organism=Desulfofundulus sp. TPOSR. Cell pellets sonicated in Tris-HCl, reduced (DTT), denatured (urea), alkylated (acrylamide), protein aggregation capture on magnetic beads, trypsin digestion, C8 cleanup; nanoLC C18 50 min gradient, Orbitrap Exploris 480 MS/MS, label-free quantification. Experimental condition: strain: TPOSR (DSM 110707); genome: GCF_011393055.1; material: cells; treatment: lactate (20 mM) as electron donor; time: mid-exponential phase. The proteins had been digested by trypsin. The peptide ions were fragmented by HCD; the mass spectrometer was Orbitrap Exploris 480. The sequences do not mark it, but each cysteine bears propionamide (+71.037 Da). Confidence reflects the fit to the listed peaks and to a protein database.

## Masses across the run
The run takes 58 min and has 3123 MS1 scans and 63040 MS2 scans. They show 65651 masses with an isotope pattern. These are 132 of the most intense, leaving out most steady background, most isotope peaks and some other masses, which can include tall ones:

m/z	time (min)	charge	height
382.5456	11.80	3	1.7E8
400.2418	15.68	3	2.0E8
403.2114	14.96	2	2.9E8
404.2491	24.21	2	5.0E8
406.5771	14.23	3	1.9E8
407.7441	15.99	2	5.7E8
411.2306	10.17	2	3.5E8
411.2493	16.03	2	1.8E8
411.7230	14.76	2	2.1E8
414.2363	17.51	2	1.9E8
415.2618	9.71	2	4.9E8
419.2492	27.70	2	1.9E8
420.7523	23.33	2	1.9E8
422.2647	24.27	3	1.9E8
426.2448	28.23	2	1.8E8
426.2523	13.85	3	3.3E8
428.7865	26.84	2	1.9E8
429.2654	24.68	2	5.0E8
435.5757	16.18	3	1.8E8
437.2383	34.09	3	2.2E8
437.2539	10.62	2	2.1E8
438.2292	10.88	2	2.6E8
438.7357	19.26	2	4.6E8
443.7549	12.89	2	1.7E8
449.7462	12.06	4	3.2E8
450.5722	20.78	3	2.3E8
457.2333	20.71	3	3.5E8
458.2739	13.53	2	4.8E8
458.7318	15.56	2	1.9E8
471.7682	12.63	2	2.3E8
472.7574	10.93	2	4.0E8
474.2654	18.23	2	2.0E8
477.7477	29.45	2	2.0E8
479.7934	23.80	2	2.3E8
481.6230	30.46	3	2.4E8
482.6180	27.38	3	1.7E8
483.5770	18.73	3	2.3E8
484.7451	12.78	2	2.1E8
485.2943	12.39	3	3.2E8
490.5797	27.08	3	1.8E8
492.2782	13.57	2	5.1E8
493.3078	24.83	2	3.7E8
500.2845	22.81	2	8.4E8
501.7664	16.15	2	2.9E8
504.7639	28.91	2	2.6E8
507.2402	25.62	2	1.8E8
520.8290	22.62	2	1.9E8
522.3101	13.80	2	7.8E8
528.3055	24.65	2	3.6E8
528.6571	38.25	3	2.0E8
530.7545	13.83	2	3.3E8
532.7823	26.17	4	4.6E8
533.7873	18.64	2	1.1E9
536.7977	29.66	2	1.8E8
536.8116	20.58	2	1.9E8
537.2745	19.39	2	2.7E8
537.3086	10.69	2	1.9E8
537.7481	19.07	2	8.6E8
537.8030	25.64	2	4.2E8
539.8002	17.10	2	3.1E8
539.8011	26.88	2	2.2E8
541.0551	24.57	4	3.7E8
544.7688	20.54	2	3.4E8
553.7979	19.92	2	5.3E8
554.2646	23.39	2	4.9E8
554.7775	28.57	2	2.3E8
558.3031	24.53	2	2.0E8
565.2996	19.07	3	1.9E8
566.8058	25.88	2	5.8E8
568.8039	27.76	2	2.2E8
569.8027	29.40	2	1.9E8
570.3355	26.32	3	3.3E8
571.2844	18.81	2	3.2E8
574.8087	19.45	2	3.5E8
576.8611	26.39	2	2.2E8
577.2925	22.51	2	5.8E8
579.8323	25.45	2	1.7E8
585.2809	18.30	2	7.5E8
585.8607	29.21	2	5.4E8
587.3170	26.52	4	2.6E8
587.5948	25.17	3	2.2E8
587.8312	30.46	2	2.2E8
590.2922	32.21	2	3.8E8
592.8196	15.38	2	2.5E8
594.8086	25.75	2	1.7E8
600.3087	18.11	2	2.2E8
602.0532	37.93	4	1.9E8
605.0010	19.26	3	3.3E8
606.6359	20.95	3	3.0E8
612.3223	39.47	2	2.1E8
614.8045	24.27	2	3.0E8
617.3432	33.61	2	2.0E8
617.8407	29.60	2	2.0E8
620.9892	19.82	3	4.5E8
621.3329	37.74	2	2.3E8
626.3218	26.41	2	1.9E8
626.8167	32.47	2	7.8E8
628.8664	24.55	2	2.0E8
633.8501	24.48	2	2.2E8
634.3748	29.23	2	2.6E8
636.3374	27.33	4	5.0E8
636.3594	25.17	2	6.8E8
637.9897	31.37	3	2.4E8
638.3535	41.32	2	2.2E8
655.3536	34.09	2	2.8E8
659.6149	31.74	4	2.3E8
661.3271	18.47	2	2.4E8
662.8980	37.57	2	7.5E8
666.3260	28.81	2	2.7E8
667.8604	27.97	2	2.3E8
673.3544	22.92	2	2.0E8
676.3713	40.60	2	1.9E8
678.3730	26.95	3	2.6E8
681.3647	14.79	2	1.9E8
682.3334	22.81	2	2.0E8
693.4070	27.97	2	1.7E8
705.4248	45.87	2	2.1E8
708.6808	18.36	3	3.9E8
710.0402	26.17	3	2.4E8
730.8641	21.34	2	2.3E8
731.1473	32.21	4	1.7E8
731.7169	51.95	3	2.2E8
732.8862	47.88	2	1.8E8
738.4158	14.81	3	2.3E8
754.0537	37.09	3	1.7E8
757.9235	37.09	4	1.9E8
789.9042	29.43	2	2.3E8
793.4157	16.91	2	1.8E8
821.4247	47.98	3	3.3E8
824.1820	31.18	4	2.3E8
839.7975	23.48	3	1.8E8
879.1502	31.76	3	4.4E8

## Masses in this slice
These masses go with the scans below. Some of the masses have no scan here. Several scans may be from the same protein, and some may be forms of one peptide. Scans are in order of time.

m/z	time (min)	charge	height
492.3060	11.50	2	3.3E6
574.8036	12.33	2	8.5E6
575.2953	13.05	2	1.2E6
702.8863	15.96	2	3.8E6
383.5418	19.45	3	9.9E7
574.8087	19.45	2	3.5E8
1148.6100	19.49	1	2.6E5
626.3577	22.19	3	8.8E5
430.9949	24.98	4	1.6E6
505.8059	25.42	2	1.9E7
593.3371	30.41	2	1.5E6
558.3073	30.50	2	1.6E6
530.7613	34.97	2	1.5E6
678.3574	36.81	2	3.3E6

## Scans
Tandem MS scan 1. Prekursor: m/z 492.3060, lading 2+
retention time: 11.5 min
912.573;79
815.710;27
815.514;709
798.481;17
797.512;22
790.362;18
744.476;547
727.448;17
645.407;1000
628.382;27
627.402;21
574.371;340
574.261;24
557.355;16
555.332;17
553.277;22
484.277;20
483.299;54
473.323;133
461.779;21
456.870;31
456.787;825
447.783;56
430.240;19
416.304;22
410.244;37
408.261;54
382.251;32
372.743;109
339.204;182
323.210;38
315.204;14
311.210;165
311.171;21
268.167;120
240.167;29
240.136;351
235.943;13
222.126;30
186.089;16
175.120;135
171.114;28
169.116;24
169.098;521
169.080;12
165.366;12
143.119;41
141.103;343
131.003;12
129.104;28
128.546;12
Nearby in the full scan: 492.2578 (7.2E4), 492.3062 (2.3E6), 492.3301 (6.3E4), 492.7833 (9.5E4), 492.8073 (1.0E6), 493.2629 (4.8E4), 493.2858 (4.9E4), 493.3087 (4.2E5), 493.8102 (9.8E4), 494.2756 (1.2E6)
Assignments: a(2) at 141.103 | internal AV-28 at 143.119 | b(2) at 169.098 | internal AV at 171.114 | y(1) at 175.120 | b(3)-18 at 222.126 | b(3) at 240.136 | internal PAV at 268.167 | a(4) at 311.210 | y(6)^2 at 323.210 | b(4) at 339.204 | y(7)^2 at 372.743 | y(8)^2 at 408.261 | b(5) at 410.244 | y(3) at 416.304 | y(9)-18^2 at 447.783 | y(9)^2 at 456.787 | y(4) at 473.323 | parent-18^2 at 483.299 | y(5) at 574.371 | y(6)-18 at 627.402 | y(6)-17 at 628.382 | y(6) at 645.407 | y(7)-17 at 727.448 | y(7) at 744.476 | y(8)-17 at 798.481 | y(8) at 815.514 | y(9) at 912.573
Top hit: APAVATGIKR [almost certain]

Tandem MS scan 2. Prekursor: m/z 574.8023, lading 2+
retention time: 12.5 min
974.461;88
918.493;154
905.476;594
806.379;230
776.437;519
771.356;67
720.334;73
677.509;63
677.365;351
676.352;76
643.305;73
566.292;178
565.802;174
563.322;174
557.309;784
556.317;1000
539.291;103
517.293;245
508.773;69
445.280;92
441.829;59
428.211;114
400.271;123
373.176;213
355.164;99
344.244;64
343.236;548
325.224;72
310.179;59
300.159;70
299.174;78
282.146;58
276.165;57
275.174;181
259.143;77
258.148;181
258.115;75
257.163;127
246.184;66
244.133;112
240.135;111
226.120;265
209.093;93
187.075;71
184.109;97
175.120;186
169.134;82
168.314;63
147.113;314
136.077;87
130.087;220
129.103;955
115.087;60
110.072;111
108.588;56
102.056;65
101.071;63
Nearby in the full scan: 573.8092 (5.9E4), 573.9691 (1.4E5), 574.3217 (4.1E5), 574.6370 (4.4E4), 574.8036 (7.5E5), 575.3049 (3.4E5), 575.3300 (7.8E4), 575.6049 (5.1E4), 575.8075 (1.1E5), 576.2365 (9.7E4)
Assignments: imm E at 102.056 | y(1)-18 at 129.103 | y(1)-17 at 130.087 | imm Y at 136.077 | y(1) at 147.113 | b(2)-18 at 226.120 | internal KE-18 at 240.135 | b(2) at 244.133 | y(2) at 246.184 | internal KE at 258.148 | y(3)-18 at 325.224 | y(3) at 343.236 | b(3)-18 at 355.164 | b(3) at 373.176 | y(9)-17^2 at 508.773 | y(9)^2 at 517.293 | y(5) at 563.322 | parent-18^2 at 565.802 | parent-17^2 at 566.292 | b(6) at 643.305 | y(6) at 677.365 | y(7) at 776.437 | b(7) at 806.379 | y(8) at 905.476
Top hit: DKEVNGYPVK [almost certain]

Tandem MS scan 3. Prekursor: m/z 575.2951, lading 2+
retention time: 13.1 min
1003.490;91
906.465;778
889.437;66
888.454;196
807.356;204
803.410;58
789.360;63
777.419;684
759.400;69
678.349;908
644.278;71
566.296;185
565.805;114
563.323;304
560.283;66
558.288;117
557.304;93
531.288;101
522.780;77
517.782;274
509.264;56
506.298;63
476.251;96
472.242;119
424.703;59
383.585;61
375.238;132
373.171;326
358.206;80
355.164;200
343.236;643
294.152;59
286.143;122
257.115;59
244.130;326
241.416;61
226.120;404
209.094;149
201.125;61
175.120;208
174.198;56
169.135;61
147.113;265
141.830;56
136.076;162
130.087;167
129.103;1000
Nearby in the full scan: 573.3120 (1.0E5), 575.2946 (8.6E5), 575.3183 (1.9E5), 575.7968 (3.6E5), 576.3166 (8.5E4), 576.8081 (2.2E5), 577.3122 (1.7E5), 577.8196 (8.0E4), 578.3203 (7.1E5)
Relative to scan 2, this peptide measures about 0.99 Da heavier. Recurring here: scan 2's b(2), b(3), y(1), y(3) and y(5). Moved by the same mass, divided by the ion's charge: scan 2's b(7) to 807.356, y(6) to 678.349, y(7) to 777.419, y(8) to 906.465, y(9)^2 to 517.782.
Assignments: y(1)-18 at 129.103 | y(1)-17 at 130.087 | imm Y at 136.076 | y(1) at 147.113 | b(2)-18 at 226.120 | b(2) at 244.130 | y(3) at 343.236 | b(3)-18 at 355.164 | b(3) at 373.171 | b(4) at 472.242 | y(4) at 506.298 | y(9)-17^2 at 509.264 | y(9)^2 at 517.782 | y(5) at 563.323 | parent-18^2 at 566.296 | y(6) at 678.349 | y(7) at 777.419 | b(7) at 807.356 | y(8)-18 at 888.454 | y(8)-17 at 889.437 | y(8) at 906.465
Top hit: DKEVN(+0.98)GYPVK [almost certain]

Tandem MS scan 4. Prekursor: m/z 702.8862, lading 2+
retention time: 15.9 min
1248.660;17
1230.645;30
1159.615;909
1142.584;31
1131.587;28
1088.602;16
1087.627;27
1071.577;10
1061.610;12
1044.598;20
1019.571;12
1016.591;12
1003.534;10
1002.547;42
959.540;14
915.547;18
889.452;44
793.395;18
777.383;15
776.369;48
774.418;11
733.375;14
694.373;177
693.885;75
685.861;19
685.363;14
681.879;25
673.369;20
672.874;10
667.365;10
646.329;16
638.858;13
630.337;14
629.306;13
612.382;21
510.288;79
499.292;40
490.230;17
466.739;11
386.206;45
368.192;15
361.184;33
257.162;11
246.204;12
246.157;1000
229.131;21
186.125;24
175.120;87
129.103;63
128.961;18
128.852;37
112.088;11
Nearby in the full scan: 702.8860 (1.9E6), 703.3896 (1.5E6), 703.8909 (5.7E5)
Assignments: imm R-17 at 112.088 | y(1) at 175.120 | internal GK at 186.125 | y(2)-17 at 229.131 | y(2) at 246.157 | b(3) at 257.162 | y(3) at 361.184 | b(4)-18 at 368.192 | b(4) at 386.206 | y(4) at 490.230 | b(5) at 499.292 | y(8)^2 at 510.288 | b(6) at 612.382 | y(5)-17 at 629.306 | y(10)-17^2 at 630.337 | y(10)^2 at 638.858 | y(5) at 646.329 | y(11)^2 at 667.365 | parent-18^2 at 693.885 | parent-17^2 at 694.373 | y(6)-17 at 776.369 | y(6) at 793.395 | y(7)-17 at 889.452 | b(8) at 915.547 | y(8)-17 at 1002.547 | a(9) at 1016.591 | y(8) at 1019.571 | b(9) at 1044.598 | y(9)-17 at 1131.587 | b(10)-17 at 1142.584 | b(10) at 1159.615 | b(11) at 1230.645
Top hit: AGKEIIFREDAR [almost certain]

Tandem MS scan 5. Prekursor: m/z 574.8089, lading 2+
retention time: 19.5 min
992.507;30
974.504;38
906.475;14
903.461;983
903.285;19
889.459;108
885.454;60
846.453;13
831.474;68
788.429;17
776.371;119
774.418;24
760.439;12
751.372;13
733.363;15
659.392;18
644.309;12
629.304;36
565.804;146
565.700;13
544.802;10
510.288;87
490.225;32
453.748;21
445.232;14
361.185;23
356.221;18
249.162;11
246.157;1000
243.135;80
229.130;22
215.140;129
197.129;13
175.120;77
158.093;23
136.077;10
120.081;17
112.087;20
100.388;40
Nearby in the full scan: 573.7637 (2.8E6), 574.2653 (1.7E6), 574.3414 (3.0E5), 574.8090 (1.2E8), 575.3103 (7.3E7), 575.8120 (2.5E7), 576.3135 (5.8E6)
Compared with scan 4, the neutral mass is about 256.15 Da lighter. Shared peaks include scan 4's y(1), y(2), y(3), y(4) and y(8)^2. Moved by the same mass: that scan's b(5) to 243.135 (b(2) here), b(6) to 356.221 (b(3) here), b(8) to 659.392 (b(5) here), b(9) to 788.429 (b(6) here), b(10) to 903.461 (b(7) here).
Assignments: imm R-17 at 112.087 | imm F at 120.081 | y(1)-17 at 158.093 | y(1) at 175.120 | a(2) at 215.140 | y(2)-17 at 229.130 | b(2) at 243.135 | y(2) at 246.157 | b(3) at 356.221 | y(3) at 361.185 | y(7)-17^2 at 445.232 | y(7)^2 at 453.748 | y(4) at 490.225 | y(8)^2 at 510.288 | parent-18^2 at 565.804 | y(5)-17 at 629.304 | b(5) at 659.392 | a(6) at 760.439 | y(6)-17 at 776.371 | b(6) at 788.429 | b(7)-18 at 885.454 | y(7)-17 at 889.459 | b(7) at 903.461 | y(7) at 906.475 | b(8) at 974.504
Top hit: EIIFREDAR [almost certain]

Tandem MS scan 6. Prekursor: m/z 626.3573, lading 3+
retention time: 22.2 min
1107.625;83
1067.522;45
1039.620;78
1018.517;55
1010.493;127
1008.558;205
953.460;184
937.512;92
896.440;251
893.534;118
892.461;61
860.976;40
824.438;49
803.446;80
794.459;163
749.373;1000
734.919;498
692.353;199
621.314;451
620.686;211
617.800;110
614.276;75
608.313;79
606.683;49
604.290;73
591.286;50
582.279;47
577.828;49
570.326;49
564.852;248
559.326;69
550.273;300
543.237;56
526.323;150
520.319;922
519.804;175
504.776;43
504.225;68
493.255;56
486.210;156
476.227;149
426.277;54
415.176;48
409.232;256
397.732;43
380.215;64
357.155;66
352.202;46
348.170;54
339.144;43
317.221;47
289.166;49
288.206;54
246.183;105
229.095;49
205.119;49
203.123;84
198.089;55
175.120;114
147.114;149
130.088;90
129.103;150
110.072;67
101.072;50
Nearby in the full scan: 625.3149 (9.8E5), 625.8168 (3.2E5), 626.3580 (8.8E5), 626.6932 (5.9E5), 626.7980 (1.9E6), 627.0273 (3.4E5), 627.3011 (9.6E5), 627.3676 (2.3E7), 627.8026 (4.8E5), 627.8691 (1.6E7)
Assignments: imm Q at 101.072 | imm H at 110.072 | y(1) at 175.120 | y(3)^2 at 205.119 | y(3) at 409.232 | b(9)^2 at 564.852 | parent-17^3 at 620.686 | b(12)^2 at 734.919 | y(6) at 749.373 | b(13)^2 at 803.446 | y(14)^2 at 860.976
Top hit: RLYVVILRDPQDHPR [about even]

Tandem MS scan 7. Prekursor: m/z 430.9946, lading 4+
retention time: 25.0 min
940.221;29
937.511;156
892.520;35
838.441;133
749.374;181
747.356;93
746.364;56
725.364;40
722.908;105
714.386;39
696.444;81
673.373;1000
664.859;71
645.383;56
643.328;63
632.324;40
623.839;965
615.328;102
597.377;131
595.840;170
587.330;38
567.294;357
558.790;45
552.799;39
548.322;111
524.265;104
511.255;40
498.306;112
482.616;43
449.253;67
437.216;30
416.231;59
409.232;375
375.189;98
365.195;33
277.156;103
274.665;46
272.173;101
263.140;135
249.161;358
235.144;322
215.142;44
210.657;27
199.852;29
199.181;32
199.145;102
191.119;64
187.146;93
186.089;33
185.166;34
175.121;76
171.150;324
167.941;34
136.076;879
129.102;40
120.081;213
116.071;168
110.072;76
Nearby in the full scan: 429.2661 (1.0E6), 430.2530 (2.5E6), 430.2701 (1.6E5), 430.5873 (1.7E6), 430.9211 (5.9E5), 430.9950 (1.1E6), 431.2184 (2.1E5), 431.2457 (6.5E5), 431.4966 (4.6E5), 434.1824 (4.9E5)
Assignments: imm H at 110.072 | imm Y at 136.076 | internal VV-28 at 171.150 | y(1) at 175.121 | internal VV at 199.145 | internal YV-28 at 235.144 | a(2) at 249.161 | internal YV at 263.140 | y(2) at 272.173 | b(2) at 277.156 | y(6)^2 at 375.189 | y(3) at 409.232 | y(10)^3 at 416.231 | y(11)^3 at 449.253 | internal ILRD at 498.306 | y(4) at 524.265 | y(9)-17^2 at 558.790 | y(9)^2 at 567.294 | y(10)-17^2 at 615.328 | y(10)^2 at 623.839 | y(11)-17^2 at 664.859 | y(11)^2 at 673.373 | y(12)-17^2 at 714.386 | y(12)^2 at 722.908 | y(6) at 749.374
Top hit: LYVVILRDPQDHPR [almost certain]

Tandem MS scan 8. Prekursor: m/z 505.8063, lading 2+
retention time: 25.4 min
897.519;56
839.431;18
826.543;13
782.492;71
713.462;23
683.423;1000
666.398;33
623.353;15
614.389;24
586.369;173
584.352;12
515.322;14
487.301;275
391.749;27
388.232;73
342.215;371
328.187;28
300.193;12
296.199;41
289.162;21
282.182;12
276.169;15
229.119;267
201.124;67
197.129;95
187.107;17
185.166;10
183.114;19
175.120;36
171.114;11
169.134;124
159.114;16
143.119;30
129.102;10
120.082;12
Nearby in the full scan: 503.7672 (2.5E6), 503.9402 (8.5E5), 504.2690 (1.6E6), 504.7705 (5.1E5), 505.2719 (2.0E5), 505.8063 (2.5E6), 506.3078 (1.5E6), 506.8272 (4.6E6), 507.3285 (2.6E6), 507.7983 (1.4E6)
Assignments: internal VP-28 at 169.134 | y(1) at 175.120 | internal VP at 197.129 | a(2) at 201.124 | b(2) at 229.119 | y(2) at 289.162 | internal VPV at 296.199 | a(3) at 300.193 | b(3) at 328.187 | y(6)^2 at 342.215 | y(3) at 388.232 | y(7)^2 at 391.749 | y(4) at 487.301 | y(5) at 586.369 | y(6)-17 at 666.398 | y(6) at 683.423 | y(7) at 782.492 | y(8) at 897.519
Top hit: LDVPVVVNR [almost certain]

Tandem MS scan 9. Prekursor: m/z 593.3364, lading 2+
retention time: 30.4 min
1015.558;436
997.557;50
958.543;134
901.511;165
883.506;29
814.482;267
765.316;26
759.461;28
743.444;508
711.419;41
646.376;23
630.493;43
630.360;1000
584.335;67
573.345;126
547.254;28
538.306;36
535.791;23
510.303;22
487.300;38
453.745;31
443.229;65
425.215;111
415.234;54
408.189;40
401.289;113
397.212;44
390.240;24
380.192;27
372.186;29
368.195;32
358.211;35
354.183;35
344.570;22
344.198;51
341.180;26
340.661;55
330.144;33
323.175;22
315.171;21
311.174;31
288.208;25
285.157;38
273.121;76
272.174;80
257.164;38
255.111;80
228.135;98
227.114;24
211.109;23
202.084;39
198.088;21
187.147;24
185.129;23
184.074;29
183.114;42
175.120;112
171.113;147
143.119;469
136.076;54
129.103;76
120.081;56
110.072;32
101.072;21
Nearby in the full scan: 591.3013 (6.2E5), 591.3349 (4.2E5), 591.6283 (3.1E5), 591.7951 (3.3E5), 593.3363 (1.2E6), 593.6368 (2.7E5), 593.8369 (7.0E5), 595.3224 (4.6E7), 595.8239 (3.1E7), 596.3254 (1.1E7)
Assignments: a(2) at 143.119 | b(2) at 171.113 | y(1) at 175.120 | internal GGS-18 at 184.074 | internal AI at 185.129 | internal GGS at 202.084 | b(3) at 228.135 | a(4) at 257.164 | internal GGSA at 273.121 | b(4) at 285.157 | y(2) at 288.208 | a(5) at 344.198 | b(5)-18 at 354.183 | b(5) at 372.186 | y(3) at 401.289 | a(6) at 415.234 | b(6)-18 at 425.215 | b(6) at 443.229 | b(7)-18 at 538.306 | parent-18^2 at 584.335 | y(6) at 630.360 | y(7) at 743.444 | y(8) at 814.482 | y(9)-18 at 883.506 | y(9) at 901.511 | y(10) at 958.543 | y(11) at 1015.558
Top hit: GLGGSAIGGDLLR [almost certain]

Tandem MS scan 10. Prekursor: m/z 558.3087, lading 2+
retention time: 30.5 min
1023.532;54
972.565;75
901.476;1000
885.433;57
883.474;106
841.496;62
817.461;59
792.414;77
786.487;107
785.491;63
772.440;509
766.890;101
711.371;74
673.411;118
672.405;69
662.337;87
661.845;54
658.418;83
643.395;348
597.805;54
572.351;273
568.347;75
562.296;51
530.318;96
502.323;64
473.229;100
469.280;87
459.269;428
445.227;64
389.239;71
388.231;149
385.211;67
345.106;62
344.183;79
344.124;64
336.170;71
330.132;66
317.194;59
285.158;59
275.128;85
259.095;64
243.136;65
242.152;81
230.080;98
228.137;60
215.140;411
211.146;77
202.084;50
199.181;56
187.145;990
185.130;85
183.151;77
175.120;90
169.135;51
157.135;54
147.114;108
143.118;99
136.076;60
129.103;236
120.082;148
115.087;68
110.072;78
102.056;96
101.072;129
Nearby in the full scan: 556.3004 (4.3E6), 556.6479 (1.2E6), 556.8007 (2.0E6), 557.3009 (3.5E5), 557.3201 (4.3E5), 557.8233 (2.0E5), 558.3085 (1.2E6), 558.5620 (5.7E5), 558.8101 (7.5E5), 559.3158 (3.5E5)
Assignments: imm E at 102.056 | internal AL-28 at 157.135 | y(1) at 175.120 | internal AL at 185.130 | a(2) at 187.145 | b(2) at 215.140 | internal LE at 243.136 | internal EE at 259.095 | internal AAAA at 285.158 | y(3) at 317.194 | internal EEA at 330.132 | b(3) at 344.183 | internal EALA at 385.211 | y(4) at 388.231 | y(5) at 459.269 | b(4) at 473.229 | y(6) at 572.351 | y(7) at 643.395 | y(8) at 772.440 | y(9)-18 at 883.474 | y(9) at 901.476
Top hit: TLEEALAAAAR [almost certain]

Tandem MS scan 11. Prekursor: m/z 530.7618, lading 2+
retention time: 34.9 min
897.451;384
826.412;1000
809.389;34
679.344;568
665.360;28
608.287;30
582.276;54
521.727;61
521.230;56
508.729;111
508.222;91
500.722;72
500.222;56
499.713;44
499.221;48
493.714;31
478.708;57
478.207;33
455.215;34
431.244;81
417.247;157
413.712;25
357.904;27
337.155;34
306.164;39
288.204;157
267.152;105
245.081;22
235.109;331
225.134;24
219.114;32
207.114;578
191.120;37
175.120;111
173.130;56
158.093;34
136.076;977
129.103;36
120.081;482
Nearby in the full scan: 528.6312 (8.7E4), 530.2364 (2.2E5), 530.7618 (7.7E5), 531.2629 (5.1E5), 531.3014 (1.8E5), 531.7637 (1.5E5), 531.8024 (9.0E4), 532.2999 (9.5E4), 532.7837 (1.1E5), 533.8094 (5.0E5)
Assignments: imm F at 120.081 | imm Y at 136.076 | y(1)-17 at 158.093 | y(1) at 175.120 | internal AF-28 at 191.120 | a(2) at 207.114 | internal AF at 219.114 | b(2) at 235.109 | y(2) at 288.204 | y(6)^2 at 413.712 | y(3) at 417.247 | y(5) at 679.344 | y(6)-17 at 809.389 | y(6) at 826.412 | y(7) at 897.451
Top hit: YAFFDEIR [almost certain]

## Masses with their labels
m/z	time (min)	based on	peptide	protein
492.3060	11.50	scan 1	APAVATGIKR	2-oxoglutarate ferredoxin oxidoreductase subunit beta (A0A1M6I7J2)
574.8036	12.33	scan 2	DKEVNGYPVK	2-oxoglutarate ferredoxin oxidoreductase subunit beta (A0A1M6I7J2)
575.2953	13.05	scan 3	DKEVN(+0.98)GYPVK	2-oxoglutarate ferredoxin oxidoreductase subunit beta (A0A1M6I7J2)
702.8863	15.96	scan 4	AGKEIIFREDAR	groEL
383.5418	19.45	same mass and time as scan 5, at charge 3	EIIFREDAR	groEL
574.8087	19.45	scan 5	EIIFREDAR	groEL
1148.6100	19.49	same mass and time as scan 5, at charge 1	EIIFREDAR	groEL
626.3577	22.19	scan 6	RLYVVILRDPQDHPR (only a guess)	Bifunctional phosphoglucose/phosphomannose isomerase (A0A1M6C3N7), if the peptide is right
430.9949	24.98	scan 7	LYVVILRDPQDHPR	Bifunctional phosphoglucose/phosphomannose isomerase (A0A1M6C3N7)
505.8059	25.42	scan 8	LDVPVVVNR	Bifunctional phosphoglucose/phosphomannose isomerase (A0A1M6C3N7)
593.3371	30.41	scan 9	GLGGSAIGGDLLR	Bifunctional phosphoglucose/phosphomannose isomerase (A0A1M6C3N7)
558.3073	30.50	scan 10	TLEEALAAAAR	Stage 0 sporulation protein A homolog (A0A6N7INH1)
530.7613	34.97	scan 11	YAFFDEIR	Stage 0 sporulation protein A homolog (A0A6N7INH1)
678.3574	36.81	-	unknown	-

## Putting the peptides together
- Scans 1, 2 and 3: 2 peptides of 2-oxoglutarate ferredoxin oxidoreductase subunit beta (SAMN02745219_02231, A0A1M6I7J2, Desulfofundulus thermosubterraneus). These scans cover residues 72-81 and 150-159 of its 248 residues.
- Scans 4 and 5: 2 peptides of Chaperonin GroEL (groEL, A0A1M6E6S5, Desulfofundulus thermosubterraneus). These scans cover residues 2-13 of its 539 residues.
- Scans 7, 8 and 9: 3 peptides of Bifunctional phosphoglucose/phosphomannose isomerase (SAMN02745219_00584, A0A1M6C3N7, Desulfofundulus thermosubterraneus). These scans cover residues 54-66, 73-81 and 269-282 of its 353 residues. Scan 6 may belong here too.
- Scans 10 and 11: 2 peptides of Stage 0 sporulation protein A homolog (GFC01_04285, A0A6N7INH1, Desulfofundulus thermobenzoicus). These scans cover residues 106-113 and 189-199 of its 204 residues.